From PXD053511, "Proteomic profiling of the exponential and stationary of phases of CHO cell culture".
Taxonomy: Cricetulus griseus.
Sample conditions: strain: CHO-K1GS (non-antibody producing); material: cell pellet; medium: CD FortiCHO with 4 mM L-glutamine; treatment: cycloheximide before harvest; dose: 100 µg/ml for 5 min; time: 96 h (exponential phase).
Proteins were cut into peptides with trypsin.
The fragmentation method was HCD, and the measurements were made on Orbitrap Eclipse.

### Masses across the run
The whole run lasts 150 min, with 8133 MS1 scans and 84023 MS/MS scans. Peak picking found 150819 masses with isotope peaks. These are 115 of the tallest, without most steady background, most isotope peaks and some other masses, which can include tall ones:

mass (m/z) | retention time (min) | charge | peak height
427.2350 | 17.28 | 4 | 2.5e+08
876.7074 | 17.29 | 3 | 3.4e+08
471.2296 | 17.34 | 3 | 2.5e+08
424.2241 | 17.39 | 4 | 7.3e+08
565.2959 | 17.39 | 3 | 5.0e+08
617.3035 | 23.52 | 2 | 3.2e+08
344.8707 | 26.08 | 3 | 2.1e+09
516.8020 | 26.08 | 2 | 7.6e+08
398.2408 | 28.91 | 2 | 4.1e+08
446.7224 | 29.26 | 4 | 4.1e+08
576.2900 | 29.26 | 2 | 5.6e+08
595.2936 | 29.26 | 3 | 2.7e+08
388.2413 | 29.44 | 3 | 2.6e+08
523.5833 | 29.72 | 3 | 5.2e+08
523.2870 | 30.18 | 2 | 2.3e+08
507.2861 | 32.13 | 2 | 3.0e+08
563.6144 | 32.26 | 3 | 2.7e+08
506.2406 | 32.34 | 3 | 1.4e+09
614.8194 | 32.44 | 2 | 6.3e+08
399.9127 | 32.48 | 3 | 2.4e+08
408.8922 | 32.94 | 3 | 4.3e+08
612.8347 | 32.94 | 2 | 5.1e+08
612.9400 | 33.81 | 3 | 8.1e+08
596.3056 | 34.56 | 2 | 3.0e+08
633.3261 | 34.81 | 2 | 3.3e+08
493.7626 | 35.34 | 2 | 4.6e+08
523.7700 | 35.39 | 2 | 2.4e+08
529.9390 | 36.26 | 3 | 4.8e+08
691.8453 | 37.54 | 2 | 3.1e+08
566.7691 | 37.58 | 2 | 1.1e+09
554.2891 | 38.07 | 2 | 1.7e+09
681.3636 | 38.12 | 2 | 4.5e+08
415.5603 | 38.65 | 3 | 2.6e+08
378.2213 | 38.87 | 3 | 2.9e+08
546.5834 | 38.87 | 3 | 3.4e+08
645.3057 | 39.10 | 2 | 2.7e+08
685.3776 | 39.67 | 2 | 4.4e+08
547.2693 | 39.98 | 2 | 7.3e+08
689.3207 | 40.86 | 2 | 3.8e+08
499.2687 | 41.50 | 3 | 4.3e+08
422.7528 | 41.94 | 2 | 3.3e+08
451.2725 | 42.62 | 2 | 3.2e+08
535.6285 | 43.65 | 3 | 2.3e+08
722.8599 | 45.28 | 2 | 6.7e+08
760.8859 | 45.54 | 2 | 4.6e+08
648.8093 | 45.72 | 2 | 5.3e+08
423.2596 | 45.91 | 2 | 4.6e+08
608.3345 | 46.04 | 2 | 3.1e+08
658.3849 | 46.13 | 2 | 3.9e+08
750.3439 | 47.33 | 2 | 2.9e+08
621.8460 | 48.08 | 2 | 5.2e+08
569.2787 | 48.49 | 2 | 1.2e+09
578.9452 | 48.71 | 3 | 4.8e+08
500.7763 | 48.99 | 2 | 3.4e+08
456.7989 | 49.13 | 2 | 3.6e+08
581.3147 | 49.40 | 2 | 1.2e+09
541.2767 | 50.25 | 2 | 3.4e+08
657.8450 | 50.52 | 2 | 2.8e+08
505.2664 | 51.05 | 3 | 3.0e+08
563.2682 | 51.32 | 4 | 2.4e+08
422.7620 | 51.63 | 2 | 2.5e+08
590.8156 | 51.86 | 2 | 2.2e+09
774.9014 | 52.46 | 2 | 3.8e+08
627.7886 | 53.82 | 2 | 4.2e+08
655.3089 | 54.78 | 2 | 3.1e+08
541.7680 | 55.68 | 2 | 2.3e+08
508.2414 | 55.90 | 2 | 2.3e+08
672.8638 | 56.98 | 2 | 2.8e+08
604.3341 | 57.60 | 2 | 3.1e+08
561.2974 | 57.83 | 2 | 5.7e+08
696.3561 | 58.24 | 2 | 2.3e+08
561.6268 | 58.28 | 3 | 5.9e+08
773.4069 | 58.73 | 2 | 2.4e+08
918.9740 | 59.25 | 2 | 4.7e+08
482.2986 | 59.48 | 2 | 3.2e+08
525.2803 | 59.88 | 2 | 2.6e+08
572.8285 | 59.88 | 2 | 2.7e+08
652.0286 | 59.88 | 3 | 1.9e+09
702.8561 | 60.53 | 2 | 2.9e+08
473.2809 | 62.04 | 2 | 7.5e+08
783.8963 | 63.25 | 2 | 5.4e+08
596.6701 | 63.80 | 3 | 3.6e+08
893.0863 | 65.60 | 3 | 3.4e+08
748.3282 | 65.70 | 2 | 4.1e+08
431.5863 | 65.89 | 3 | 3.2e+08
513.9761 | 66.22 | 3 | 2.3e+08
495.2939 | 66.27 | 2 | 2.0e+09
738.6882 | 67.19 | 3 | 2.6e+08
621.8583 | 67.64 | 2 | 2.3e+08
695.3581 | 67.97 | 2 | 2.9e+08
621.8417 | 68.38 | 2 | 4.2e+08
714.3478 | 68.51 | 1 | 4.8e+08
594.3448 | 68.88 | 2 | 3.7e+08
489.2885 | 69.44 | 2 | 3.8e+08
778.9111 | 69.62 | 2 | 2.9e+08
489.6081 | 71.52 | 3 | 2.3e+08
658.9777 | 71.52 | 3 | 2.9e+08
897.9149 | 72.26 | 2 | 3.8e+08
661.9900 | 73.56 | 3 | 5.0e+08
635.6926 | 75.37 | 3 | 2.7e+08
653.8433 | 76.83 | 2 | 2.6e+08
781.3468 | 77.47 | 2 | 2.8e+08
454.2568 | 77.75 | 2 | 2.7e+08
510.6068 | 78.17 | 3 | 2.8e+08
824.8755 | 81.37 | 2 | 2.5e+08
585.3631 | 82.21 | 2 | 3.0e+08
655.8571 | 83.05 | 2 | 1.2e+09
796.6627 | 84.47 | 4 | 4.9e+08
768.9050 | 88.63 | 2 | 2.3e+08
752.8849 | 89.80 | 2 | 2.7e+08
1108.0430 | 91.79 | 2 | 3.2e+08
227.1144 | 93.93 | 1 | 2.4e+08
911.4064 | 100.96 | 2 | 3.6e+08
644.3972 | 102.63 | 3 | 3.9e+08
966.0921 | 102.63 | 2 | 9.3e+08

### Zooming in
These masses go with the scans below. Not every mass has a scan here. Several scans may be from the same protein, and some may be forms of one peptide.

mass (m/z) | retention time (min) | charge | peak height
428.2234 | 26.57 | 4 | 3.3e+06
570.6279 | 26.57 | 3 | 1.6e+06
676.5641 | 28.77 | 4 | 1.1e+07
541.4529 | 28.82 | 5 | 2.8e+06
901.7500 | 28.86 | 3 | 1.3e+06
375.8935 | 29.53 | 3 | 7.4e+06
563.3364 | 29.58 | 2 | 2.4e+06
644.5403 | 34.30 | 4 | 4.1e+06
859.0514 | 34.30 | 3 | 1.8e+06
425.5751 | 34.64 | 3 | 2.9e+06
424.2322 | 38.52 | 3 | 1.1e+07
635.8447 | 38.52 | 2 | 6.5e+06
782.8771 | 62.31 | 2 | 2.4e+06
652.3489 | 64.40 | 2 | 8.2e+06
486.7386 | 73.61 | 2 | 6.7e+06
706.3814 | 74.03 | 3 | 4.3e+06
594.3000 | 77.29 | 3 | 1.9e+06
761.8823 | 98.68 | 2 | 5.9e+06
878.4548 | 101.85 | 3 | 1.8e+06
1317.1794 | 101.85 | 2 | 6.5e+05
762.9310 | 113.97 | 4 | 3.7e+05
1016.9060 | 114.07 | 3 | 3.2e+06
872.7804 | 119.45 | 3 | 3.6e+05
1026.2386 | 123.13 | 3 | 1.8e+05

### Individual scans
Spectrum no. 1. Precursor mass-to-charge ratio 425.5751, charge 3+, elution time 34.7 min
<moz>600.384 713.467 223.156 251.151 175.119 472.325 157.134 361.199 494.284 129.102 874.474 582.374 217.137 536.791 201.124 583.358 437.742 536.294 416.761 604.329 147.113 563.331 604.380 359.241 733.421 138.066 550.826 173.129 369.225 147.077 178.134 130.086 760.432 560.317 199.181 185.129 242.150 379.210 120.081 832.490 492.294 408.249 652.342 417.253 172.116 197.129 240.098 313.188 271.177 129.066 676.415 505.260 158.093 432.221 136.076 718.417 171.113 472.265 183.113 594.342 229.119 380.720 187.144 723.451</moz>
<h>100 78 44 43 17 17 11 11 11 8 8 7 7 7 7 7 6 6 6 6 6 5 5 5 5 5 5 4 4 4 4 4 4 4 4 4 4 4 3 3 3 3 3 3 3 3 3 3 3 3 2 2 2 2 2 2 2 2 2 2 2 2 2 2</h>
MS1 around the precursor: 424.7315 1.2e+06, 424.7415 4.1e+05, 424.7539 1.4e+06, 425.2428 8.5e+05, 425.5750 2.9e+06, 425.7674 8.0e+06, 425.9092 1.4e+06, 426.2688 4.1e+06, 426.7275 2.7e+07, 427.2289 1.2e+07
Shortlist:
1) SSIINSLKQER (probable)
Protein: Guanine nucleotide-binding protein-like 3 (Gnl3, A0A3L7GUZ0)
Peaks accounted for: 147.077: a2, 158.093: y1-NH3, 175.119: y1, 380.720: y6 2+, 432.221: y3, 437.742: y7 2+, 494.284: y8 2+, 550.826: y9 2+, 560.317: y4, 594.342: y10 2+, 760.432: y6, 874.474: y7

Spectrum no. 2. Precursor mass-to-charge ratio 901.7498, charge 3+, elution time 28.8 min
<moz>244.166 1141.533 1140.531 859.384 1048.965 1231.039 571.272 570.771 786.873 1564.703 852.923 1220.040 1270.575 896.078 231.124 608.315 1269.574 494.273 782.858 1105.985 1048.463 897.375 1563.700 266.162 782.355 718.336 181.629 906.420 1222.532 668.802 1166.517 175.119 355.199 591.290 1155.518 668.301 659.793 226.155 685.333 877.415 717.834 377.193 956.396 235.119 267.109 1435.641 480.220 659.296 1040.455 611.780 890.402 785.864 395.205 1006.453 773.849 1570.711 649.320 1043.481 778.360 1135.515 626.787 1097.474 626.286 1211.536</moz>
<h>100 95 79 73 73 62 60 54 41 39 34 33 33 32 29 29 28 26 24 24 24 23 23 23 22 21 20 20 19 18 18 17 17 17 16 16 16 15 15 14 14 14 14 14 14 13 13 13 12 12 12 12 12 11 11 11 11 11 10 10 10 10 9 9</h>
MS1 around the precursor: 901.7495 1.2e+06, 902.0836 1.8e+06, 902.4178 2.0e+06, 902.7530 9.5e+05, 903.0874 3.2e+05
Shortlist:
1) KHEVNPGDEQSNVEPHQEFEEPK (secure)
Protein: Guanine nucleotide-binding protein-like 3 (Gnl3, A0A3L7GUZ0)
Peaks accounted for: 226.155: y2-H2O, 235.119: PH internal, 244.166: y2, 266.162: b2, 267.109: HE internal, 355.199: y3-H2O, 377.193: b3-H2O, 395.205: b3, 480.220: HEVN internal, 494.273: b4, 570.771: y9 2+, 571.272: y9 2+ iso1, 591.290: b5-NH3, 608.315: b5, 626.286: y10-H2O 2+, 626.787: y10-H2O 2+ iso1, 649.320: y5, 659.296: b12-H2O 2+, 659.793: b12-NH3 2+, 668.301: b12 2+, 668.802: b12 2+ iso1, 717.834: b13 2+, 718.336: b13 2+ iso1, 773.849: b14-NH3 2+, 778.360: y6, 782.355: b14 2+, 782.858: b14 2+ iso1, 877.415: b8, 890.402: b16-H2O 2+, 896.078: p-NH3 3+, 906.420: y7, 1006.453: b9, 1043.481: y8, 1048.463: y18 2+, 1140.531: y9, 1141.533: y9 iso1, 1269.574: y10, 1270.575: y10 iso1, 1563.700: b14, 1564.703: b14 iso1

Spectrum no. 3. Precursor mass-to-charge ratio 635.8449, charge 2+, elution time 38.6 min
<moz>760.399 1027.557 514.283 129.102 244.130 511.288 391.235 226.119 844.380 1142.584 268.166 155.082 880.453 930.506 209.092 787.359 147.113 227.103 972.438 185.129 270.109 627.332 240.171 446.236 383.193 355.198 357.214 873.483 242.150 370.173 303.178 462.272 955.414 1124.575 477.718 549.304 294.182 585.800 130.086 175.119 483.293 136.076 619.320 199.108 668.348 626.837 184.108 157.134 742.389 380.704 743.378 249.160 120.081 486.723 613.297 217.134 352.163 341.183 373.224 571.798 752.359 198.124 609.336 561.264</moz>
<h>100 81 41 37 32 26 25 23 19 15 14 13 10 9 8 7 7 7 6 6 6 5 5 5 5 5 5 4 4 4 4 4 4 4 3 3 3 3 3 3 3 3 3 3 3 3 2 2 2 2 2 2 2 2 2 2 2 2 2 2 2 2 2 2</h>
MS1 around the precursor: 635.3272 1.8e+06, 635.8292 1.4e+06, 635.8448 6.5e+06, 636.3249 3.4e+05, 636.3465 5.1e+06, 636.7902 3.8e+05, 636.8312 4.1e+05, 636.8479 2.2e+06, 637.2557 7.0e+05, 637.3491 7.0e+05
Shortlist:
1) KDPGIPNSAPFK (secure)
Protein: Guanine nucleotide-binding protein-like 3 (Gnl3, A0A3L7GUZ0)
Peaks accounted for: 120.081: imm(F), 129.102: y1-H2O, 130.086: y1-NH3, 147.113: y1, 155.082: PG internal, 226.119: b2-H2O, 227.103: b2-NH3, 244.130: b2, 268.166: PGI internal, 270.109: DPG internal, 294.182: y2, 341.183: b3, 370.173: PNSA internal, 373.224: y3-H2O, 380.704: y7 2+, 383.193: DPGI internal, 391.235: y3, 462.272: y4, 483.293: a5, 511.288: b5, 514.283: y10 2+, 549.304: y5, 571.798: y11 2+, 626.837: p-H2O 2+, 627.332: p-NH3 2+, 742.389: y7-H2O, 743.378: y7-NH3, 760.399: y7, 873.483: y8, 880.453: b9, 930.506: y9, 1027.557: y10, 1124.575: b11, 1142.584: y11

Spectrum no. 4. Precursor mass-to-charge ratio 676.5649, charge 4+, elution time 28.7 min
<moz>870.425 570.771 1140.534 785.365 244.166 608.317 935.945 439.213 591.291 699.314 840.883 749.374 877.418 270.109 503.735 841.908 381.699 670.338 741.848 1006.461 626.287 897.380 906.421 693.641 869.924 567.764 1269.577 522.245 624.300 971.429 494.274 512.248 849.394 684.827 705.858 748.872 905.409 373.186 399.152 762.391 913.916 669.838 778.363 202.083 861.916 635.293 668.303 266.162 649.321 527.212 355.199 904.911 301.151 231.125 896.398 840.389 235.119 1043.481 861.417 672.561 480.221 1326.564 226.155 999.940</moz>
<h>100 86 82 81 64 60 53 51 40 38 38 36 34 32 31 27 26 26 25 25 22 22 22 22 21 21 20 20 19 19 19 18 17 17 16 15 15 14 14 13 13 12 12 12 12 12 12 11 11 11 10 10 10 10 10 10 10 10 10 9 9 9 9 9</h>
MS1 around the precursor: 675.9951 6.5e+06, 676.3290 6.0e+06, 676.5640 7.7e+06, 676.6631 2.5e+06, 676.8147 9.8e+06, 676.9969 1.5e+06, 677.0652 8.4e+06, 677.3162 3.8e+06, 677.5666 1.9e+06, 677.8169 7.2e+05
The same neutral mass as scan 2, in a different charge state and at about the same time. The peaks in common include that scan's y2, y5, y6, y7, y8, y9, y9 2+ and y10.
Shortlist:
1) KHEVNPGDEQSNVEPHQEFEEPK (secure)
Protein: Guanine nucleotide-binding protein-like 3 (Gnl3, A0A3L7GUZ0)
Peaks accounted for: 202.083: SN internal, 226.155: y2-H2O, 235.119: PH internal, 244.166: y2, 266.162: b2, 270.109: PGD internal, 301.151: SNV internal, 355.199: y3-H2O, 373.186: b7-NH3 2+, 381.699: b7 2+, 399.152: PGDE internal, 439.213: b8 2+, 480.221: HEVN internal, 494.274: b4, 503.735: b9 2+, 522.245: y8 2+, 527.212: PGDEQ internal, 567.764: b10 2+, 570.771: y9 2+, 591.291: b5-NH3, 608.317: b5, 626.287: y10-H2O 2+, 635.293: y10 2+, 649.321: y5, 668.303: b12 2+, 684.827: y11 2+, 699.314: y18 3+, 741.848: y12 2+, 762.391: b7, 778.363: y6, 785.365: y13 2+, 840.389: y14-H2O 2+, 840.883: y14-NH3 2+, 849.394: y14 2+, 877.418: b8, 904.911: y15-H2O 2+, 905.409: y15-NH3 2+, 906.421: y7, 913.916: y15 2+, 971.429: y16 2+, 999.940: y17 2+, 1006.461: b9, 1043.481: y8, 1140.534: y9, 1269.577: y10

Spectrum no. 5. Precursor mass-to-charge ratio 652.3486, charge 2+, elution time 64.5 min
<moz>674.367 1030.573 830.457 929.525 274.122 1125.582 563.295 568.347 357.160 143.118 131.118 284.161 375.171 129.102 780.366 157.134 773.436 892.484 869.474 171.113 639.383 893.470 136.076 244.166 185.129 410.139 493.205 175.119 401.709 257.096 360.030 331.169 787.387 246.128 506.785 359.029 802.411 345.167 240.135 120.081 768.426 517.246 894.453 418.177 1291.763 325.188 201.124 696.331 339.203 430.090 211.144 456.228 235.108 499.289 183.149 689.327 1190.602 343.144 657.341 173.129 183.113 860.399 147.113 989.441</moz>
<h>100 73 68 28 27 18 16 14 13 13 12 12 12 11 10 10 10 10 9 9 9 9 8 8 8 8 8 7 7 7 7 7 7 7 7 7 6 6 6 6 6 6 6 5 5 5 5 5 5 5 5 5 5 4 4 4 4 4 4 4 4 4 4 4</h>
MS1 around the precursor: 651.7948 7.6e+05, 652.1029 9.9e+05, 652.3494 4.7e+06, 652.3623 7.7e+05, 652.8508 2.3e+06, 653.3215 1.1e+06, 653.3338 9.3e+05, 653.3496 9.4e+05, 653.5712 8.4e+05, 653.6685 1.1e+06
Shortlist:
1) IC(+57.02)TVGVPMGLTR (secure)
Protein: Guanine nucleotide-binding protein-like 3 (Gnl3, A0A3L7GUZ0)
Peaks accounted for: 143.118: GL-CO internal, 171.113: GL internal, 173.129: TV-CO internal, 175.119: y1, 183.113: TV-H2O internal, 201.124: TV internal, 246.128: a2, 274.122: b2, 357.160: b3-H2O, 375.171: b3, 418.177: C(+57.02)TVG internal, 456.228: b4-H2O, 506.785: y10-H2O 2+, 657.341: y6-NH3, 674.367: y6, 773.436: y7, 830.457: y8, 929.525: y9, 1030.573: y10, 1190.602: y11

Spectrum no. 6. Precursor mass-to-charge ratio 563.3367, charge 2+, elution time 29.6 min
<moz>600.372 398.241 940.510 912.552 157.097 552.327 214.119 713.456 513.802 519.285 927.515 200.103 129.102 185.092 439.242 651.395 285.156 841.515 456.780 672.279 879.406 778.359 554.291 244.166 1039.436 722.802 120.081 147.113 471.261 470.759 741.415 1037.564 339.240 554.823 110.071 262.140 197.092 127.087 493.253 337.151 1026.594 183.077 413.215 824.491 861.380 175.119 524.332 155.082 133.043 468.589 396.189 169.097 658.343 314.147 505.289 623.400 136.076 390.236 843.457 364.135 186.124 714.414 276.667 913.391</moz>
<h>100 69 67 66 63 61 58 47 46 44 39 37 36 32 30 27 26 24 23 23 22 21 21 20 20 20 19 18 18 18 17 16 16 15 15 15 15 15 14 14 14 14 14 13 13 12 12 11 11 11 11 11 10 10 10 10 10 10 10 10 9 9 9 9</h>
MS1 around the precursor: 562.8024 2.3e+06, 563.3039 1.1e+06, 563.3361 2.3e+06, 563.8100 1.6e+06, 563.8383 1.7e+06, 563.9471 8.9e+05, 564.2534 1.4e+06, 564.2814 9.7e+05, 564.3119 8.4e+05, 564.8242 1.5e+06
Shortlist:
1) VNAQLPLKDK (secure)
Protein: Dephospho-CoA kinase domain-containing protein (Dcakd, G3HLM0)
Peaks accounted for: 129.102: y1-H2O, 147.113: y1, 186.124: a2, 197.092: b2-NH3, 214.119: b2, 262.140: y2, 285.156: b3, 314.147: NAQ internal, 339.240: PLK internal, 390.236: y3, 396.189: b4-NH3, 413.215: b4, 456.780: y8 2+, 505.289: y9-NH3 2+, 513.802: y9 2+, 554.823: p-NH3 2+, 600.372: y5, 713.456: y6, 824.491: y7-NH3, 841.515: y7, 912.552: y8, 1026.594: y9
Probable second peptide in the scan: SPPEAGTQLPK (2+), giving 185.092: b2, 244.166: y2, 714.414: y7, 843.457: y8, 940.510: y9, 1037.564: y10

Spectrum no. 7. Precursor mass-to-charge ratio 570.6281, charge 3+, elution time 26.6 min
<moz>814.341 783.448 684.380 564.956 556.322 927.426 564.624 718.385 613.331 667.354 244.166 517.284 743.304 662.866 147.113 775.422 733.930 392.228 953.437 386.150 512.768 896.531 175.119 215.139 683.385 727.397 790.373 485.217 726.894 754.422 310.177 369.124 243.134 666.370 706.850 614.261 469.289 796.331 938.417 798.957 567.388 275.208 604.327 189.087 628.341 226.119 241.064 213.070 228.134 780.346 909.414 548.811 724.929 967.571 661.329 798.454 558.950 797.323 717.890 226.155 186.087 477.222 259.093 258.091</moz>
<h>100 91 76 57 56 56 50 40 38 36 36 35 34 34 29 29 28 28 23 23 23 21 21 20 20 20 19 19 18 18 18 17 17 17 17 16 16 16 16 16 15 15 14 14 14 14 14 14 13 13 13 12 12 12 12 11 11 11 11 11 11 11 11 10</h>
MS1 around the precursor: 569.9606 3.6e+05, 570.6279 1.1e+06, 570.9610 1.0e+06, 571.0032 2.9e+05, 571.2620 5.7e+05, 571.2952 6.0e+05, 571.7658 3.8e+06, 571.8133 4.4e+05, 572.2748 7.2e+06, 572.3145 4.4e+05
Shortlist:
1) C(+57.02)PQVEEAIVQSGHKK (secure)
Protein: Guanine nucleotide-binding protein-like 3 (Gnl3, A0A3L7GUZ0)
Peaks accounted for: 147.113: y1, 226.119: PQ internal, 228.134: QV internal, 258.091: b2, 259.093: EE internal, 275.208: y2, 369.124: b3-NH3, 386.150: b3, 392.228: y7 2+, 469.289: y4, 485.217: b4, 517.284: y14 3+, 548.811: y10 2+, 556.322: y5, 564.624: p-H2O 3+, 564.956: p-NH3 3+, 604.327: y11-H2O 2+, 613.331: y11 2+, 614.261: b5, 662.866: y12 2+, 666.370: y6-H2O, 667.354: y6-NH3, 684.380: y6, 717.890: y13-H2O 2+, 718.385: y13-NH3 2+, 726.894: y13 2+, 727.397: y13 2+ iso1, 743.304: b6, 775.422: y14 2+, 783.448: y7, 796.331: b7-H2O, 814.341: b7, 896.531: y8, 909.414: b8-H2O, 927.426: b8, 967.571: y9

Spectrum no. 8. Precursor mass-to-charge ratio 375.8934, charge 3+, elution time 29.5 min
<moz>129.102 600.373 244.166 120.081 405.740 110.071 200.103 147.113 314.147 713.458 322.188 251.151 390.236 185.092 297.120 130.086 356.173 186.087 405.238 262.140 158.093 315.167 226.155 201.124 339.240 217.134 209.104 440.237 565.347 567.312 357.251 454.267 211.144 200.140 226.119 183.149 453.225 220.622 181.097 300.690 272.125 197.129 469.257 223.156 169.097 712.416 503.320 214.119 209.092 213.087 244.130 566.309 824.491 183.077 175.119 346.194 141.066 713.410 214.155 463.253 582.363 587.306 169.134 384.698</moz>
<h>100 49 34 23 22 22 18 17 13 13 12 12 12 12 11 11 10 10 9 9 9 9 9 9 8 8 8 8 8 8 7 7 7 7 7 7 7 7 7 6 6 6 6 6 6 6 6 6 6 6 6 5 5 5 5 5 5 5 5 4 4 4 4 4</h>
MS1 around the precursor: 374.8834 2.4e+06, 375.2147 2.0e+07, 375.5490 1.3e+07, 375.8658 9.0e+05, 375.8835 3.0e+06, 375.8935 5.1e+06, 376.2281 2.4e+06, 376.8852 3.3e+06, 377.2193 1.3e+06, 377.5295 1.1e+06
Same neutral mass as scan 6, in a different charge state and at about the same time. Shared peaks include scan 6's b2, y1, y2, y3, y5 and y6.
Shortlist:
1) VNAQLPLKDK (secure)
Protein: Dephospho-CoA kinase domain-containing protein (Dcakd, G3HLM0)
Peaks accounted for: 129.102: y1-H2O, 130.086: y1-NH3, 147.113: y1, 214.119: b2, 244.130: y2-H2O, 262.140: y2, 300.690: y5 2+, 314.147: NAQ internal, 339.240: PLK internal, 390.236: y3, 454.267: PLKD internal, 503.320: y4, 582.363: y5-H2O, 600.373: y5, 713.458: y6, 824.491: y7-NH3

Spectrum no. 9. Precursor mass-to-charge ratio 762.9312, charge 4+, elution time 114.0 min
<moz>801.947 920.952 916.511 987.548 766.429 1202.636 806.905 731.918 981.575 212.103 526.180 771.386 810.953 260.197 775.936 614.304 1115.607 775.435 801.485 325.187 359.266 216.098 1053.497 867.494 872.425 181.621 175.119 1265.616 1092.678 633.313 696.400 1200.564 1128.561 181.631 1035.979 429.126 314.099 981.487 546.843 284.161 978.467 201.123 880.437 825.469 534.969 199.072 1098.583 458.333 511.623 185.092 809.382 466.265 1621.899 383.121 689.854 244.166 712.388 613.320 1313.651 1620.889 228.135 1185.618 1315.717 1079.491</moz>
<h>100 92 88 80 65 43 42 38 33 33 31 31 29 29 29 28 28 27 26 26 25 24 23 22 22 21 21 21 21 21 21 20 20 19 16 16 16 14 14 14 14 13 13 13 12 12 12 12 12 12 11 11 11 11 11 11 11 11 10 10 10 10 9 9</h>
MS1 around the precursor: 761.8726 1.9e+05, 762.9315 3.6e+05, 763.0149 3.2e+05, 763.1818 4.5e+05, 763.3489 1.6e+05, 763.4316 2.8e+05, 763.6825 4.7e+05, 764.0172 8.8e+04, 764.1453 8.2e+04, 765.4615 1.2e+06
Shortlist:
1) SPVSIEVLRPLEAASAILSQADSQQVVLK (secure)
Protein: Guanine nucleotide-binding protein-like 3 (Gnl3, A0A3L7GUZ0)
Peaks accounted for: 185.092: b2, 201.123: SI internal, 216.098: SQ internal, 228.135: QV internal, 260.197: y2, 284.161: b3, 359.266: y3, 458.333: y4, 466.265: b5-H2O, 613.320: b6, 696.400: b13 2+, 712.388: b7, 731.918: b14 2+, 766.429: b15-H2O 2+, 775.435: b15 2+, 775.936: b15 2+ iso1, 801.485: y7, 801.947: b16-H2O 2+, 810.953: b16 2+, 825.469: b8, 867.494: b17 2+, 916.511: y8, 981.575: b9, 987.548: y9, 1098.583: y10-NH3, 1115.607: y10, 1185.618: y11-NH3, 1202.636: y11, 1315.717: y12, 1620.889: b16, 1621.899: b16 iso1
Probable second peptide in the scan: ESDDPMAYIHFTAEGEVTFK (3+), giving 880.437: y8, 981.487: y9, 1128.561: y10, 1265.616: y11

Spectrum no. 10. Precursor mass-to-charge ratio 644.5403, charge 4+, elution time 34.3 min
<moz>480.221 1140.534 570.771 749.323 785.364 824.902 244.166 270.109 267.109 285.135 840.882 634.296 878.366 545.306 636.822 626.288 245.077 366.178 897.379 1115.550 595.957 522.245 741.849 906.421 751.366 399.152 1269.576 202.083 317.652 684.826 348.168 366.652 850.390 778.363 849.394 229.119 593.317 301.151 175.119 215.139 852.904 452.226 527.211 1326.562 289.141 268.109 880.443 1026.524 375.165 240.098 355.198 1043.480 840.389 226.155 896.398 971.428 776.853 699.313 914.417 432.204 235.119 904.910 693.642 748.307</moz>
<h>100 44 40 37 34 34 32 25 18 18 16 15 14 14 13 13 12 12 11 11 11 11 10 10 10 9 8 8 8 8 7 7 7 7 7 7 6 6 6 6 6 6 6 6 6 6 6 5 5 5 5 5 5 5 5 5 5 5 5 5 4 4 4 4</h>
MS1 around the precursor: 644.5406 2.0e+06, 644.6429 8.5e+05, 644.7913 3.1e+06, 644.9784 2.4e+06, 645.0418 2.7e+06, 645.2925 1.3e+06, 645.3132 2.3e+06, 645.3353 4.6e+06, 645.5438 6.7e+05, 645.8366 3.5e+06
Against scan 2, the neutral mass is about 128.10 Da lighter. Recurring here: that scan's y2, y6, y7, y8, y9, y9 2+ and y10. Moved by the same mass: that scan's b3 to 267.109 (b2 here), b4 to 366.178 (b3 here), b5 to 480.221 (b4 here), b8 to 749.323 (b7 here), b9 to 878.366 (b8 here).
Shortlist:
1) HEVNPGDEQSNVEPHQEFEEPK (secure)
Protein: Guanine nucleotide-binding protein-like 3 (Gnl3, A0A3L7GUZ0)
Peaks accounted for: 202.083: SN internal, 226.155: y2-H2O, 229.119: EV internal, 235.119: PH internal, 244.166: y2, 245.077: DE internal, 267.109: b2, 270.109: PGD internal, 289.141: b5 2+, 301.151: SNV internal, 317.652: b6 2+, 348.168: b3-H2O, 355.198: y3-H2O, 366.178: b3, 366.652: b7-NH3 2+, 375.165: b7 2+, 399.152: PGDE internal, 452.226: a4, 480.221: b4, 522.245: y8 2+, 527.211: PGDEQ internal, 570.771: y9 2+, 626.288: y10-H2O 2+, 634.296: b6, 684.826: y11 2+, 699.313: y18 3+, 741.849: y12 2+, 749.323: b7, 776.853: y13-NH3 2+, 778.363: y6, 785.364: y13 2+, 840.389: y14-H2O 2+, 840.882: y14-NH3 2+, 849.394: y14 2+, 878.366: b8, 904.910: y15-H2O 2+, 906.421: y7, 971.428: y16 2+, 1043.480: y8, 1140.534: y9, 1269.576: y10

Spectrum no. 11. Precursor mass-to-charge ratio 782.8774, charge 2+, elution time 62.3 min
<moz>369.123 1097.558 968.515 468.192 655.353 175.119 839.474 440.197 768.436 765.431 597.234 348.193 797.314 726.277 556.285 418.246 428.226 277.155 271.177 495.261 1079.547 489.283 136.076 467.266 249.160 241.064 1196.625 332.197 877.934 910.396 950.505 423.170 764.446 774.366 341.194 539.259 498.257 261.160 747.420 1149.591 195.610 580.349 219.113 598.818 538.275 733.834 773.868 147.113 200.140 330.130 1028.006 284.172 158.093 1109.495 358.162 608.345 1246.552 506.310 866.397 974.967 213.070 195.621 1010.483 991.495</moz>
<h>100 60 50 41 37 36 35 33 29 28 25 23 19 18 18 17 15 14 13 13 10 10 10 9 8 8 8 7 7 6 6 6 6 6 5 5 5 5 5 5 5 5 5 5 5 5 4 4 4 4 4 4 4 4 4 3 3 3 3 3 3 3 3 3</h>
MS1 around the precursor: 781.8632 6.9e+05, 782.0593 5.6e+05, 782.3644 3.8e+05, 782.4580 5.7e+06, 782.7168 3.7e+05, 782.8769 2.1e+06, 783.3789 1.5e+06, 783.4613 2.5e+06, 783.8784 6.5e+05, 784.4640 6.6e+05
Shortlist:
1) C(+39.99)PQVEEAIVQSGHK (favoured)
Protein: Guanine nucleotide-binding protein-like 3 (Gnl3, A0A3L7GUZ0), if the peptide is right
Peaks accounted for: 147.113: y1, 213.070: a2, 241.064: b2, 284.172: y2, 330.130: EEA internal, 341.194: y3, 358.162: VEE internal, 369.123: b3, 428.226: y4, 440.197: a4, 468.192: b4, 538.275: y5-H2O, 539.259: y5-NH3, 556.285: y5, 597.234: b5, 598.818: y11 2+, 655.353: y6, 726.277: b6, 768.436: y7, 773.868: p-H2O 2+, 774.366: p-NH3 2+, 797.314: b7, 839.474: y8, 910.396: b8, 950.505: y9-H2O, 968.515: y9, 1079.547: y10-H2O, 1097.558: y10, 1196.625: y11

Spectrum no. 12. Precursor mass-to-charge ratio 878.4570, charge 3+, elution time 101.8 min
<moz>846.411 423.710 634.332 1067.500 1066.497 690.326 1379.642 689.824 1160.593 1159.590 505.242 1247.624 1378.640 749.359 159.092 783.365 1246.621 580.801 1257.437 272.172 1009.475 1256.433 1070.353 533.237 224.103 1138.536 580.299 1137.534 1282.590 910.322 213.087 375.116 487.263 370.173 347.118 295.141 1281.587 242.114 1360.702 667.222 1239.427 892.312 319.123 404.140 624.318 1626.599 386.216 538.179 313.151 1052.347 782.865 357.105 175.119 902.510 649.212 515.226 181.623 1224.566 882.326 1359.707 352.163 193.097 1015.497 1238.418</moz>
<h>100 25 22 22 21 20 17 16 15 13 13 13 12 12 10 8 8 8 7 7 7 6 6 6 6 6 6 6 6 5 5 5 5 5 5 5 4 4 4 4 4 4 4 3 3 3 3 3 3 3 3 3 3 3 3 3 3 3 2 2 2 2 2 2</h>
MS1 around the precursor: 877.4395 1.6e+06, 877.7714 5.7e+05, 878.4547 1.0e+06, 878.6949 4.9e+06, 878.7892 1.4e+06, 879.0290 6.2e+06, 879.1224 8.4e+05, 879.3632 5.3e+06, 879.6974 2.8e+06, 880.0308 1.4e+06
Shortlist:
1) QITVIDSPC(+57.02)FIISPC(+57.02)NSSAALALR (uncertain)
Protein: Guanine nucleotide-binding protein-like 3 (Gnl3, A0A3L7GUZ0), if the peptide is right
Peaks accounted for: 175.119: y1, 580.299: y11 2+, 580.801: y11 2+ iso1, 902.510: y9, 1159.590: y11, 1160.593: y11 iso1, 1246.621: y12, 1359.707: y13
Probable second peptide in the scan: DGSDYEGWC(+57.02)WPGSAGYPDFTNPR (3+), giving 272.172: y2, 375.116: b4, 386.216: y3, 487.263: y4, 538.179: b5, 634.332: y5, 667.222: b6, 749.359: y6, 846.411: y7, 910.322: b8, 1009.475: y8, 1066.497: y9, 1070.353: b9, 1137.534: y10, 1224.566: y11, 1256.433: b10, 1281.587: y12, 1378.640: y13

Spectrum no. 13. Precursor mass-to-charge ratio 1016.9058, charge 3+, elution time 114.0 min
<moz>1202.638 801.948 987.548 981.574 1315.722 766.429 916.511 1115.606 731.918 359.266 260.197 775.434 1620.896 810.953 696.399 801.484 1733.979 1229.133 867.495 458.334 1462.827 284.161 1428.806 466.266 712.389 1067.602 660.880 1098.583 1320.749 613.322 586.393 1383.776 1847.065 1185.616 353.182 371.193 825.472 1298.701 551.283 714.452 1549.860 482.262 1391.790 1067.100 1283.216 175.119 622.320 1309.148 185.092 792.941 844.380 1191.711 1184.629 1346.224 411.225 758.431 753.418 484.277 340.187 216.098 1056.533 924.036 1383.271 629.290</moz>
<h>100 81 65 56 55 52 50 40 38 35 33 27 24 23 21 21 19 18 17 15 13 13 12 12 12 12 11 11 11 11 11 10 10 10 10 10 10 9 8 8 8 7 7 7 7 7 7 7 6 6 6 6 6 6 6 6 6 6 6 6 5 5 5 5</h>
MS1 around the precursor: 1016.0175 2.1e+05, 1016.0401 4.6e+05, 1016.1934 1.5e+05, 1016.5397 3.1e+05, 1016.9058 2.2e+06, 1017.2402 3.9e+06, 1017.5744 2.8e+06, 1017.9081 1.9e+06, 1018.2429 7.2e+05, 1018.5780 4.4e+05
The same neutral mass as scan 9, in a different charge state and at about the same time. The peaks in common include that scan's y3, y4, y7, y8, y9, y10, y11 and y12.
Shortlist:
1) SPVSIEVLRPLEAASAILSQADSQQVVLK (secure)
Protein: Guanine nucleotide-binding protein-like 3 (Gnl3, A0A3L7GUZ0)
Peaks accounted for: 185.092: b2, 216.098: SQ internal, 260.197: y2, 284.161: b3, 340.187: PLE internal, 353.182: b4-H2O, 359.266: y3, 371.193: b4, 411.225: PLEA internal, 458.334: y4, 466.266: b5-H2O, 482.262: PLEAA internal, 484.277: b5, 586.393: y5, 613.322: b6, 660.880: b12 2+, 696.399: b13 2+, 712.389: b7, 714.452: y6, 731.918: b14 2+, 766.429: b15-H2O 2+, 775.434: b15 2+, 801.484: y7, 801.948: b16-H2O 2+, 810.953: b16 2+, 825.472: b8, 867.495: b17 2+, 916.511: y8, 924.036: b18 2+, 981.574: b9, 987.548: y9, 1067.100: b21 2+, 1067.602: b21 2+ iso1, 1098.583: y10-NH3, 1115.606: y10, 1184.629: y11-H2O, 1185.616: y11-NH3, 1191.711: b11, 1202.638: y11, 1283.216: y24 2+, 1298.701: y12-NH3, 1315.722: y12, 1320.749: b12, 1383.271: y26 2+, 1383.776: y26 2+ iso1, 1391.790: b13, 1428.806: y13, 1462.827: b14, 1549.860: b15, 1620.896: b16, 1733.979: b17, 1847.065: b18

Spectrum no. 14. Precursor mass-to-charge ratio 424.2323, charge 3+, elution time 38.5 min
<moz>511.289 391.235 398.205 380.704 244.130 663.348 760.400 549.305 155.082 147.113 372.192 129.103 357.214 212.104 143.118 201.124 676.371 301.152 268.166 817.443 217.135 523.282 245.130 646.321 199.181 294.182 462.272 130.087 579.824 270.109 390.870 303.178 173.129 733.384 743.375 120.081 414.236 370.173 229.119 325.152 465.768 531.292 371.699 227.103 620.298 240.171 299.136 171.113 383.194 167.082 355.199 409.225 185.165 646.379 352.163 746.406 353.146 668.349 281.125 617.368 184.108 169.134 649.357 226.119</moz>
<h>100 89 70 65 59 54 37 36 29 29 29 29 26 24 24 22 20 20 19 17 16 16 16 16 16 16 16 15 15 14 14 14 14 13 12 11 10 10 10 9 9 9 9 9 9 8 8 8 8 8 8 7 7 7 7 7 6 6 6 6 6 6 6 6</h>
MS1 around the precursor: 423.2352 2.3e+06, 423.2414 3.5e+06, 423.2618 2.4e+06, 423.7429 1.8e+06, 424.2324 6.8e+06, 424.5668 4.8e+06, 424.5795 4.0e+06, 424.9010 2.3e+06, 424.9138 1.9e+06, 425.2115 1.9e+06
The same neutral mass as scan 3, at another charge and at about the same time. Recurring here: scan 3's b5, y1, y2, y3, y4, y5, y7 and y7 2+.
Shortlist:
1) KDPGIPNSAPFK (secure)
Protein: Guanine nucleotide-binding protein-like 3 (Gnl3, A0A3L7GUZ0)
Peaks accounted for: 120.081: imm(F), 129.103: y1-H2O, 130.087: y1-NH3, 143.118: GI-CO internal, 147.113: y1, 155.082: PG internal, 171.113: GI internal, 184.108: PN-CO internal, 212.104: PN internal, 217.135: PF-CO internal, 226.119: b2-H2O, 227.103: b2-NH3, 244.130: b2, 245.130: PF internal, 268.166: PGI internal, 270.109: DPG internal, 281.125: PNS-H2O internal, 294.182: y2, 299.136: PNS internal, 370.173: PNSA internal, 371.699: y7-H2O 2+, 372.192: y7-NH3 2+, 380.704: y7 2+, 383.194: DPGI internal, 391.235: y3, 398.205: b4, 462.272: y4, 511.289: b5, 531.292: y5-H2O, 549.305: y5, 646.321: y6-NH3, 663.348: y6, 743.375: y7-NH3, 760.400: y7

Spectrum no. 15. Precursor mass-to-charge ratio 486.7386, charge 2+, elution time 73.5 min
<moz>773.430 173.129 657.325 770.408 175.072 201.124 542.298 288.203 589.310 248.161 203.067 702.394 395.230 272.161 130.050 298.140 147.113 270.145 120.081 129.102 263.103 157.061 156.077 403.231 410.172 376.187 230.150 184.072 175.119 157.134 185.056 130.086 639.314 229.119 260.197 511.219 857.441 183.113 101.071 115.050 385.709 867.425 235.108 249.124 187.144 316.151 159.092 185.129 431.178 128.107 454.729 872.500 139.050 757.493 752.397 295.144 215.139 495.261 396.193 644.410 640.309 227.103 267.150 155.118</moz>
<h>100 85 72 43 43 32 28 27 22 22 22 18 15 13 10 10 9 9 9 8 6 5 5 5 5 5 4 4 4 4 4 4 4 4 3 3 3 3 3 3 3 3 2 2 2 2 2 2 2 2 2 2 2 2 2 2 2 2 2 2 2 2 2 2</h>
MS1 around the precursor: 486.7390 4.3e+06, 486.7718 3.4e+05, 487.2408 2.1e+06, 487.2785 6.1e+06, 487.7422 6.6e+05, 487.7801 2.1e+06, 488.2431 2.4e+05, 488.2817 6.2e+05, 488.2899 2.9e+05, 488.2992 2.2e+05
Shortlist:
1) DSLDFFTK (secure)
Protein: Guanine nucleotide-binding protein-like 3 (Gnl3, A0A3L7GUZ0)
Peaks accounted for: 120.081: imm(F), 129.102: y1-H2O, 130.086: y1-NH3, 147.113: y1, 173.129: SL-CO internal, 175.072: a2, 183.113: SL-H2O internal, 185.056: b2-H2O, 201.124: SL internal, 203.067: b2, 229.119: LD internal, 230.150: y2-H2O, 235.108: DF-CO internal, 248.161: y2, 249.124: FT internal, 263.103: DF internal, 267.150: FF-CO internal, 295.144: FF internal, 298.140: b3-H2O, 316.151: b3, 376.187: LDF internal, 385.709: y6 2+, 395.230: y3, 396.193: FFT internal, 410.172: DFF internal, 431.178: b4, 511.219: DFFT internal, 542.298: y4, 639.314: y5-H2O, 657.325: y5, 752.397: y6-H2O, 770.408: y6, 857.441: y7

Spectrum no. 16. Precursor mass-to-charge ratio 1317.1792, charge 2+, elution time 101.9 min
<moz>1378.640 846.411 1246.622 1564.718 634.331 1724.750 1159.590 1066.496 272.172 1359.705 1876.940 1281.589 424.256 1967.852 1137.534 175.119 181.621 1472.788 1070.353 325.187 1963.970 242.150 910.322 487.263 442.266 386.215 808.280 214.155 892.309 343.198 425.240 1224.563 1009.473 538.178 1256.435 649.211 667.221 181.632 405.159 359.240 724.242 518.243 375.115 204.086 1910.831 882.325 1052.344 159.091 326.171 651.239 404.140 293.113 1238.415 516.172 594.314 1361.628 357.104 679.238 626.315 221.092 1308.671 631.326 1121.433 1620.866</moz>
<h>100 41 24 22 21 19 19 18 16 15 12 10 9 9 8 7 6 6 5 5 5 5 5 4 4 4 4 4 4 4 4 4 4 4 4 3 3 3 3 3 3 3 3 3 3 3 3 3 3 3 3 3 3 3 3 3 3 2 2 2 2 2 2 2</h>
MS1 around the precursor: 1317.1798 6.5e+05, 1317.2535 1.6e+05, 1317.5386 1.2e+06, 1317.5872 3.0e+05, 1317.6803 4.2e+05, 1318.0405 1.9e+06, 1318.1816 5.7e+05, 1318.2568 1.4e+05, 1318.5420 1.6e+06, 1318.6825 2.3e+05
Shortlist:
1) QITVIDSPC(+57.02)FIISPC(+57.02)NSSAALALR (probable)
Protein: Guanine nucleotide-binding protein-like 3 (Gnl3, A0A3L7GUZ0)
Peaks accounted for: 175.119: y1, 214.155: a2, 242.150: b2, 325.187: b3-H2O, 326.171: b3-NH3, 343.198: b3, 359.240: y3, 405.159: PC(+57.02)F internal, 424.256: b4-H2O, 425.240: b4-NH3, 442.266: b4, 518.243: PC(+57.02)FI internal, 631.326: PC(+57.02)FII internal, 1159.590: y11, 1246.622: y12, 1308.671: p-NH3 2+, 1359.705: y13, 1472.788: y14, 1876.940: y17, 1963.970: y18
Probable second peptide in the scan: DGSDYEGWC(+57.02)WPGSAGYPDFTNPR (2+), giving 272.172: y2, 375.115: b4, 386.215: y3, 487.263: y4, 538.178: b5, 634.331: y5, 667.221: b6, 724.242: b7, 846.411: y7, 910.322: b8, 1009.473: y8, 1066.496: y9, 1070.353: b9, 1137.534: y10, 1224.563: y11, 1256.435: b10, 1281.589: y12, 1378.640: y13, 1564.718: y14, 1724.750: y15, 1910.831: y16, 1967.852: y17

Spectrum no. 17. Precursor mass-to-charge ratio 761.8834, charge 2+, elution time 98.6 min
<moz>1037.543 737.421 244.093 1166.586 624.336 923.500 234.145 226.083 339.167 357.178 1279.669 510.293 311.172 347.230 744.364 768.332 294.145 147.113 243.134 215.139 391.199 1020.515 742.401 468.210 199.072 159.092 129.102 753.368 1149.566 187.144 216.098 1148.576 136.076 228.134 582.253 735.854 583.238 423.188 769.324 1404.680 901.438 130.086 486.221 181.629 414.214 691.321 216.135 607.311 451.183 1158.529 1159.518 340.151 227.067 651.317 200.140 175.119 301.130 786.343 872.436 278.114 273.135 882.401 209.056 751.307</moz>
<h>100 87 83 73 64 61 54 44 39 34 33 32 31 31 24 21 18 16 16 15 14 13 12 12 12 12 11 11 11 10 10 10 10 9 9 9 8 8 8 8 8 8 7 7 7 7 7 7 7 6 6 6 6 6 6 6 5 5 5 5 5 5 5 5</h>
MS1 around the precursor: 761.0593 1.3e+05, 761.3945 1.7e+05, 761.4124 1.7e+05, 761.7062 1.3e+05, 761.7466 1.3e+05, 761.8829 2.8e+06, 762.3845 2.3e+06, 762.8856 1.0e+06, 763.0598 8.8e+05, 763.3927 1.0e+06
Shortlist:
1) ENLENWLNYLSK (secure)
Protein: Guanine nucleotide-binding protein-like 3 (Gnl3, A0A3L7GUZ0)
Peaks accounted for: 129.102: y1-H2O, 130.086: y1-NH3, 136.076: imm(Y), 147.113: y1, 159.092: imm(W), 200.140: NL-CO internal, 215.139: LE-CO internal, 216.098: a2, 216.135: y2-H2O, 226.083: b2-H2O, 227.067: b2-NH3, 228.134: NL internal, 234.145: y2, 243.134: LE internal, 244.093: b2, 273.135: NW-CO internal, 278.114: NY internal, 301.130: NW internal, 339.167: b3-H2O, 340.151: b3-NH3, 347.230: y3, 357.178: b3, 391.199: LNY internal, 414.214: NWL internal, 468.210: b4-H2O, 486.221: b4, 510.293: y4, 582.253: b5-H2O, 583.238: b5-NH3, 607.311: y5-NH3, 624.336: y5, 737.421: y6, 753.368: p-NH3 2+, 768.332: b6-H2O, 769.324: b6-NH3, 786.343: b6, 882.401: b7-NH3, 923.500: y7, 1020.515: y8-NH3, 1037.543: y8, 1148.576: y9-H2O, 1149.566: y9-NH3, 1158.529: b9-H2O, 1159.518: b9-NH3, 1166.586: y9, 1279.669: y10

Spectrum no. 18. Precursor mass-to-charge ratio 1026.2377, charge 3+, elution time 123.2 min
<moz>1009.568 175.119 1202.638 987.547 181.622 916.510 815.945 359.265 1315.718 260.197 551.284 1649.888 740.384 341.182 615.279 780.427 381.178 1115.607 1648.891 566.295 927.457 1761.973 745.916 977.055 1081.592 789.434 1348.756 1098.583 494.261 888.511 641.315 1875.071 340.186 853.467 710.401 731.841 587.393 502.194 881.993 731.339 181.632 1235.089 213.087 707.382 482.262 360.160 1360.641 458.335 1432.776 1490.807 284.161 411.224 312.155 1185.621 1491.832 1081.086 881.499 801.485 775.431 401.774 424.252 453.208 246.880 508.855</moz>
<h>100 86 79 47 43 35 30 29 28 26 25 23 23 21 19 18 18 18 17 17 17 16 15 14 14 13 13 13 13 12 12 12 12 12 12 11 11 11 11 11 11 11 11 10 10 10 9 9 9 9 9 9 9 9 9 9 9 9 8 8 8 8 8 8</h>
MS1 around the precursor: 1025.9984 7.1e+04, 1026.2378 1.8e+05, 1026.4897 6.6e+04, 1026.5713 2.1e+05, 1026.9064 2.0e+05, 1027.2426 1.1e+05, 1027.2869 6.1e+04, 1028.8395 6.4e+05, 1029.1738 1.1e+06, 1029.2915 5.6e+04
Compared with scan 9, the neutral mass is about 28.00 Da heavier. Recurring here: scan 9's y3, y4, y7, y8, y9, y10, y11 and y12. Moved by the same mass: scan 9's b2 to 213.087, b3 to 312.155, b6 to 641.315, b7 to 740.384, b8 to 853.467.
Shortlist:
1) S(+27.99)PVSIEVLRPLEAASAILSQADSQQVVLK (favoured)
2) (+27.99)-SPVSIEVLRPLEAASAILSQADSQQVVLK (outside chance)
Protein: Guanine nucleotide-binding protein-like 3 (Gnl3, A0A3L7GUZ0)
Peaks accounted for, assuming the first: 213.087: b2, 260.197: y2, 284.161: a3, 312.155: b3, 340.186: PLE internal, 359.265: y3, 381.178: b4-H2O, 411.224: PLEA internal, 458.335: y4, 482.262: PLEAA internal, 494.261: b5-H2O, 641.315: b6, 710.401: b13 2+, 740.384: b7, 745.916: b14 2+, 780.427: b15-H2O 2+, 789.434: b15 2+, 801.485: y7, 815.945: b16-H2O 2+, 853.467: b8, 881.499: b17 2+, 916.510: y8, 987.547: y9, 1009.568: b9, 1098.583: y10-NH3, 1115.607: y10, 1185.621: y11-NH3, 1202.638: y11, 1315.718: y12, 1348.756: b12, 1648.891: b16, 1649.888: b16 iso1, 1761.973: b17, 1875.071: b18

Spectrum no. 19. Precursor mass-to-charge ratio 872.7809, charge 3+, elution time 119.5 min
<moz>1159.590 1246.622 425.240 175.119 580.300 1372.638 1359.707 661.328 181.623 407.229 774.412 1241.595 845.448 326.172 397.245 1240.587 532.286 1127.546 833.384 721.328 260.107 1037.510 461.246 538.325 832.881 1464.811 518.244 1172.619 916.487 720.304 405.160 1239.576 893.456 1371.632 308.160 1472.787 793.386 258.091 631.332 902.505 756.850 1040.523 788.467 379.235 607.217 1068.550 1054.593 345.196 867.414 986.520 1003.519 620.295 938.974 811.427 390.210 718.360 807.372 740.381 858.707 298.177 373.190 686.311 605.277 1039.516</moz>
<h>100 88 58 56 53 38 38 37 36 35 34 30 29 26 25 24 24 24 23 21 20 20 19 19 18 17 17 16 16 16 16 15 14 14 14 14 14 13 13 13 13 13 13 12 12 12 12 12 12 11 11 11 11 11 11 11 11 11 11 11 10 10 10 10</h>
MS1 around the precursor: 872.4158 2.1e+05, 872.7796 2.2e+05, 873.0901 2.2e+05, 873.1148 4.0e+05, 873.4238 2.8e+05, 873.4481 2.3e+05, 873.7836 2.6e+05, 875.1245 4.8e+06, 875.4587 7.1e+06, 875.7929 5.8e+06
Compared with scan 16, the neutral mass is about 17.02 Da lighter. Recurring here: that scan's y1, y11, y12, y13 and y14. Moved by the same mass: scan 16's b3 to 326.172, b4 to 425.240.
Shortlist:
1) (-17.03)-QITVIDSPC(+57.02)FIISPC(+57.02)NSSAALALR (probable)
Protein: Guanine nucleotide-binding protein-like 3 (Gnl3, A0A3L7GUZ0)
Peaks accounted for: 175.119: y1, 258.091: PC(+57.02) internal, 298.177: a3, 308.160: b3-H2O, 326.172: b3, 397.245: a4, 405.160: PC(+57.02)F internal, 407.229: b4-H2O, 425.240: b4, 518.244: PC(+57.02)FI internal, 538.325: b5, 580.300: y11 2+, 631.332: PC(+57.02)FII internal, 718.360: PC(+57.02)FIIS internal, 740.381: b7, 788.467: y8, 902.505: y9, 938.974: y17 2+, 1159.590: y11, 1240.587: b11-NH3, 1241.595: b11-NH3 iso1, 1246.622: y12, 1359.707: y13, 1472.787: y14

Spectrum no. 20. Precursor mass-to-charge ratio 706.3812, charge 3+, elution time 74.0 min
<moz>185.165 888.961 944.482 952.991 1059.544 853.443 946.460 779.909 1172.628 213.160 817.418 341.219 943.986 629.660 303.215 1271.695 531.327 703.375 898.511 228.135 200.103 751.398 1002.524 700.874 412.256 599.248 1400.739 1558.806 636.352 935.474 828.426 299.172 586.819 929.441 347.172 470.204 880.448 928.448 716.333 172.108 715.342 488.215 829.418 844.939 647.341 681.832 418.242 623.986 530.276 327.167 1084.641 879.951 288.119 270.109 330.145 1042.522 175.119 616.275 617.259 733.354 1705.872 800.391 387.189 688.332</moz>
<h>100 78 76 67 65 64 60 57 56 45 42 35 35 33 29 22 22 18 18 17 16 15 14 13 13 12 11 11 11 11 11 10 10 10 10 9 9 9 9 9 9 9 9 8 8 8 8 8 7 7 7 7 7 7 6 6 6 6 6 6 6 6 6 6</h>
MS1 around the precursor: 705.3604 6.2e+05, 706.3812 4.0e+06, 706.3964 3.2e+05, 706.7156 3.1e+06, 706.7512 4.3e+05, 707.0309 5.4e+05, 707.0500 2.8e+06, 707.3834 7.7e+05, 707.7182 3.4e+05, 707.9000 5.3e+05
Shortlist:
1) IVQAFGTEVLLENGDIDRK (secure)
Protein: Dephospho-CoA kinase domain-containing protein (Dcakd, G3HLM0)
Peaks accounted for: 172.108: QA-CO internal, 185.165: a2, 200.103: QA internal, 213.160: b2, 228.135: VQ internal, 270.109: GTE-H2O internal, 288.119: GTE internal, 299.172: VQA internal, 303.215: y2, 341.219: b3, 347.172: QAF internal, 387.189: GTEV internal, 412.256: b4, 418.242: y3, 530.276: y9 2+, 531.327: y4, 586.819: y10 2+, 636.352: y11 2+, 700.874: y12 2+, 703.375: y6, 751.398: y13 2+, 779.909: y14 2+, 800.391: y7-NH3, 817.418: y7, 828.426: b8-H2O, 829.418: b8-NH3, 853.443: y15 2+, 879.951: y16-H2O 2+, 880.448: y16-NH3 2+, 888.961: y16 2+, 928.448: y8-H2O, 929.441: y8-NH3, 943.986: y17-H2O 2+, 944.482: y17-NH3 2+, 946.460: y8, 952.991: y17 2+, 1002.524: y18 2+, 1042.522: y9-NH3, 1059.544: y9, 1172.628: y10, 1271.695: y11, 1400.739: y12, 1558.806: y14, 1705.872: y15

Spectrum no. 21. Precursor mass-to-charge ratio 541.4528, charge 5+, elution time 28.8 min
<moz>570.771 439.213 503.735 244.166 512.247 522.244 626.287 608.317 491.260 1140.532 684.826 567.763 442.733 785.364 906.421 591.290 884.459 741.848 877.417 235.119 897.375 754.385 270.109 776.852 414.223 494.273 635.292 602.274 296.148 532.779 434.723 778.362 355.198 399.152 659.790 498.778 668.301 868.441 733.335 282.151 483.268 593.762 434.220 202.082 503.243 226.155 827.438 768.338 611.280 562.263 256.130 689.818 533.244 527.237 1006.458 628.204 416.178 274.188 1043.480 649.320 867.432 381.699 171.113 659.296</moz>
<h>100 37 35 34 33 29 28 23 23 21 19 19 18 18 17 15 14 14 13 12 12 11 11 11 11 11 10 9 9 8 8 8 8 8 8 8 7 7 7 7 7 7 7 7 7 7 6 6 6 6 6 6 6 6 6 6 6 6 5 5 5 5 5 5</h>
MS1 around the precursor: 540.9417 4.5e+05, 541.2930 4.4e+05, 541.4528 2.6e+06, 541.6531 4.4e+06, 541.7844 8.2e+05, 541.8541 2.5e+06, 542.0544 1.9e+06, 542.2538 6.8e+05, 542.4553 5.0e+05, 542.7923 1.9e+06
Same neutral mass as scan 2, at another charge and at about the same time. Shared peaks include scan 2's b12 2+, y2, y5, y6, y7, y8, y9 and y9 2+.
Shortlist:
1) KHEVNPGDEQSNVEPHQEFEEPK (secure)
Protein: Guanine nucleotide-binding protein-like 3 (Gnl3, A0A3L7GUZ0)
Peaks accounted for: 202.082: SN internal, 226.155: y2-H2O, 235.119: PH internal, 244.166: y2, 270.109: PGD internal, 296.148: b5-NH3 2+, 355.198: y3-H2O, 381.699: b7 2+, 399.152: PGDE internal, 439.213: b8 2+, 494.273: b4, 503.735: b9 2+, 522.244: y8 2+, 567.763: b10 2+, 570.771: y9 2+, 591.290: b5-NH3, 602.274: b11-H2O 2+, 608.317: b5, 611.280: b11 2+, 626.287: y10-H2O 2+, 635.292: y10 2+, 649.320: y5, 659.296: b12-H2O 2+, 659.790: b12-NH3 2+, 668.301: b12 2+, 684.826: y11 2+, 733.335: y12-NH3 2+, 741.848: y12 2+, 776.852: y13-NH3 2+, 778.362: y6, 785.364: y13 2+, 877.417: b8, 906.421: y7, 1006.458: b9, 1043.480: y8, 1140.532: y9

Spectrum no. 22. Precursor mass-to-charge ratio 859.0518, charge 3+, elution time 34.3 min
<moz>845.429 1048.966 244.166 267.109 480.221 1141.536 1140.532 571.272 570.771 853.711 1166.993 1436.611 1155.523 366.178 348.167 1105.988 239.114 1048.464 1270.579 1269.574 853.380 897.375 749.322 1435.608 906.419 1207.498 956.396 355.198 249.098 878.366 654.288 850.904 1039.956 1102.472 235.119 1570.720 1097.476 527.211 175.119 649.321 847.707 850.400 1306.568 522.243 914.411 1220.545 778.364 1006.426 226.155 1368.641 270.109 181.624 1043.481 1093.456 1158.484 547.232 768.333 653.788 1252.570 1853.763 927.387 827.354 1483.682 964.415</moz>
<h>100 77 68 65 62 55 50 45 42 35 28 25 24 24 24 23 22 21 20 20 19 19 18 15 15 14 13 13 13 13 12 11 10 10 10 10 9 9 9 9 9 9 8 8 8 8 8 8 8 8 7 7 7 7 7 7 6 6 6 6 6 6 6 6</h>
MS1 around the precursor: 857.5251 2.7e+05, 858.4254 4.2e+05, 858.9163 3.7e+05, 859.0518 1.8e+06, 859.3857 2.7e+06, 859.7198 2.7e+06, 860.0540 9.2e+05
Same neutral mass as scan 10, in a different charge state and at about the same time. The peaks in common include scan 10's y2, y6, y7, y8, y8 2+, y9, y9 2+ and y10.
Shortlist:
1) HEVNPGDEQSNVEPHQEFEEPK (secure)
Protein: Guanine nucleotide-binding protein-like 3 (Gnl3, A0A3L7GUZ0)
Peaks accounted for: 226.155: y2-H2O, 235.119: PH internal, 239.114: a2, 244.166: y2, 249.098: b2-H2O, 267.109: b2, 270.109: PGD internal, 348.167: b3-H2O, 355.198: y3-H2O, 366.178: b3, 480.221: b4, 522.243: y8 2+, 527.211: PGDEQ internal, 547.232: b10 2+, 570.771: y9 2+, 571.272: y9 2+ iso1, 649.321: y5, 653.788: b12 2+, 749.322: b7, 768.333: PHQEFE internal, 778.364: y6, 853.380: p-NH3 3+, 853.711: p-NH3 3+ iso1, 878.366: b8, 906.419: y7, 1006.426: b9, 1039.956: y18-NH3 2+, 1043.481: y8, 1048.464: y18 2+, 1093.456: b10, 1140.532: y9, 1141.536: y9 iso1, 1207.498: b11, 1269.574: y10, 1270.579: y10 iso1, 1306.568: b12, 1368.641: y11, 1435.608: b13, 1436.611: b13 iso1

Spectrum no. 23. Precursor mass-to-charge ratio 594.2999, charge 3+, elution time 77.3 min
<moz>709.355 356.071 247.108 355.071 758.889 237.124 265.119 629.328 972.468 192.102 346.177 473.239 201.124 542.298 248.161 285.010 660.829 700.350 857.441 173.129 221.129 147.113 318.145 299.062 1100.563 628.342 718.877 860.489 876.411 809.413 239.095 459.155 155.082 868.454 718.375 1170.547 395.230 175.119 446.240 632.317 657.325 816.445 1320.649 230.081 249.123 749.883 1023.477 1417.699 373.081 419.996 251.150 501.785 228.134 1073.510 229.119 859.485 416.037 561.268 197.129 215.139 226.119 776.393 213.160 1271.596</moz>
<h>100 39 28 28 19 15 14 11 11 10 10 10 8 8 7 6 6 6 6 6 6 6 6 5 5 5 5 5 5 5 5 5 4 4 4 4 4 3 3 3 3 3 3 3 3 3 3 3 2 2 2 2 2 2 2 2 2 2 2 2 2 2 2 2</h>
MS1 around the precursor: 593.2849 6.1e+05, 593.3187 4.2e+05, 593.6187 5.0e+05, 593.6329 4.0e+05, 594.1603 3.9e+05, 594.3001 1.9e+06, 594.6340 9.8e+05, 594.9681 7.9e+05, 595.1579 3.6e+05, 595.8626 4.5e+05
Against scan 15, this peptide measures about 808.42 Da heavier. Recurring here: that scan's y1, y2, y3, y4, y5 and y7.
Shortlist:
1) YTVPGYKDSLDFFTK (secure)
Protein: Guanine nucleotide-binding protein-like 3 (Gnl3, A0A3L7GUZ0)
Peaks accounted for: 147.113: y1, 155.082: PG internal, 173.129: TV-CO internal, 197.129: VP internal, 201.124: TV internal, 221.129: FT-CO internal, 229.119: LD internal, 237.124: a2, 247.108: b2-H2O, 248.161: y2, 249.123: FT internal, 265.119: b2, 318.145: PGY internal, 346.177: b3-H2O, 395.230: y3, 446.240: PGYK internal, 473.239: y12 3+, 542.298: y4, 561.268: PGYKD internal, 632.317: y10 2+, 657.325: y5, 660.829: y11 2+, 700.350: y12-H2O 2+, 709.355: y12 2+, 749.883: y13-H2O 2+, 758.889: y13 2+, 809.413: b7, 857.441: y7, 972.468: y8, 1100.563: y9, 1320.649: y11, 1417.699: y12

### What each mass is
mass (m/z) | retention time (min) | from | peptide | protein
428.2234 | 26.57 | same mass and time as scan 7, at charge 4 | C(+57.02)PQVEEAIVQSGHKK | Gnl3
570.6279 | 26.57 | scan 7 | C(+57.02)PQVEEAIVQSGHKK | Gnl3
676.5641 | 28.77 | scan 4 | KHEVNPGDEQSNVEPHQEFEEPK | Gnl3
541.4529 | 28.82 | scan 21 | KHEVNPGDEQSNVEPHQEFEEPK | Gnl3
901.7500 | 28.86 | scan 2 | KHEVNPGDEQSNVEPHQEFEEPK | Gnl3
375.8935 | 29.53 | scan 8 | VNAQLPLKDK | Dcakd
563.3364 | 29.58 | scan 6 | VNAQLPLKDK | Dcakd
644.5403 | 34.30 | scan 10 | HEVNPGDEQSNVEPHQEFEEPK | Gnl3
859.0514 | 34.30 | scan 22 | HEVNPGDEQSNVEPHQEFEEPK | Gnl3
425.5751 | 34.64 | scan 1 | SSIINSLKQER | Gnl3
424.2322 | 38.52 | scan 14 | KDPGIPNSAPFK | Gnl3
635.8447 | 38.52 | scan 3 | KDPGIPNSAPFK | Gnl3
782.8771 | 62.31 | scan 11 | C(+39.99)PQVEEAIVQSGHK (uncertain) | Gnl3, if the peptide is right
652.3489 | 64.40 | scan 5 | IC(+57.02)TVGVPMGLTR | Gnl3
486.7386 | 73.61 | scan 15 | DSLDFFTK | Gnl3
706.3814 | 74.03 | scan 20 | IVQAFGTEVLLENGDIDRK | Dcakd
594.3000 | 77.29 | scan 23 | YTVPGYKDSLDFFTK | Gnl3
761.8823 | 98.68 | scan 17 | ENLENWLNYLSK | Gnl3
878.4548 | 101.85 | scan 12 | QITVIDSPC(+57.02)FIISPC(+57.02)NSSAALALR (uncertain) | Gnl3, if the peptide is right
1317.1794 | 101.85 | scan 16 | QITVIDSPC(+57.02)FIISPC(+57.02)NSSAALALR | Gnl3
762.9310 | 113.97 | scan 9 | SPVSIEVLRPLEAASAILSQADSQQVVLK | Gnl3
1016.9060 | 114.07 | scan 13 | SPVSIEVLRPLEAASAILSQADSQQVVLK | Gnl3
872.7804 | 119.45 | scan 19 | (-17.03)-QITVIDSPC(+57.02)FIISPC(+57.02)NSSAALALR | Gnl3
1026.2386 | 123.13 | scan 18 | S(+27.99)PVSIEVLRPLEAASAILSQADSQQVVLK (site uncertain) | Gnl3

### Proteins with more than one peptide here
- Scans 1, 2, 3, 4, 5, 7, 9, 10, 13, 14, 15, 16, 17, 18, 19, 21, 22 and 23: 11 peptides of Guanine nucleotide-binding protein-like 3 (Gnl3, A0A3L7GUZ0). These scans cover residues 46-57, 91-113, 156-170, 184-195, 263-285 and 295-362 of its 535 residues. Scans 11 and 12 may belong here too.
- Scans 6, 8 and 20: 2 peptides of Dephospho-CoA kinase domain-containing protein (Dcakd, G3HLM0). These scans cover residues 49-67 and 159-168 of its 231 residues.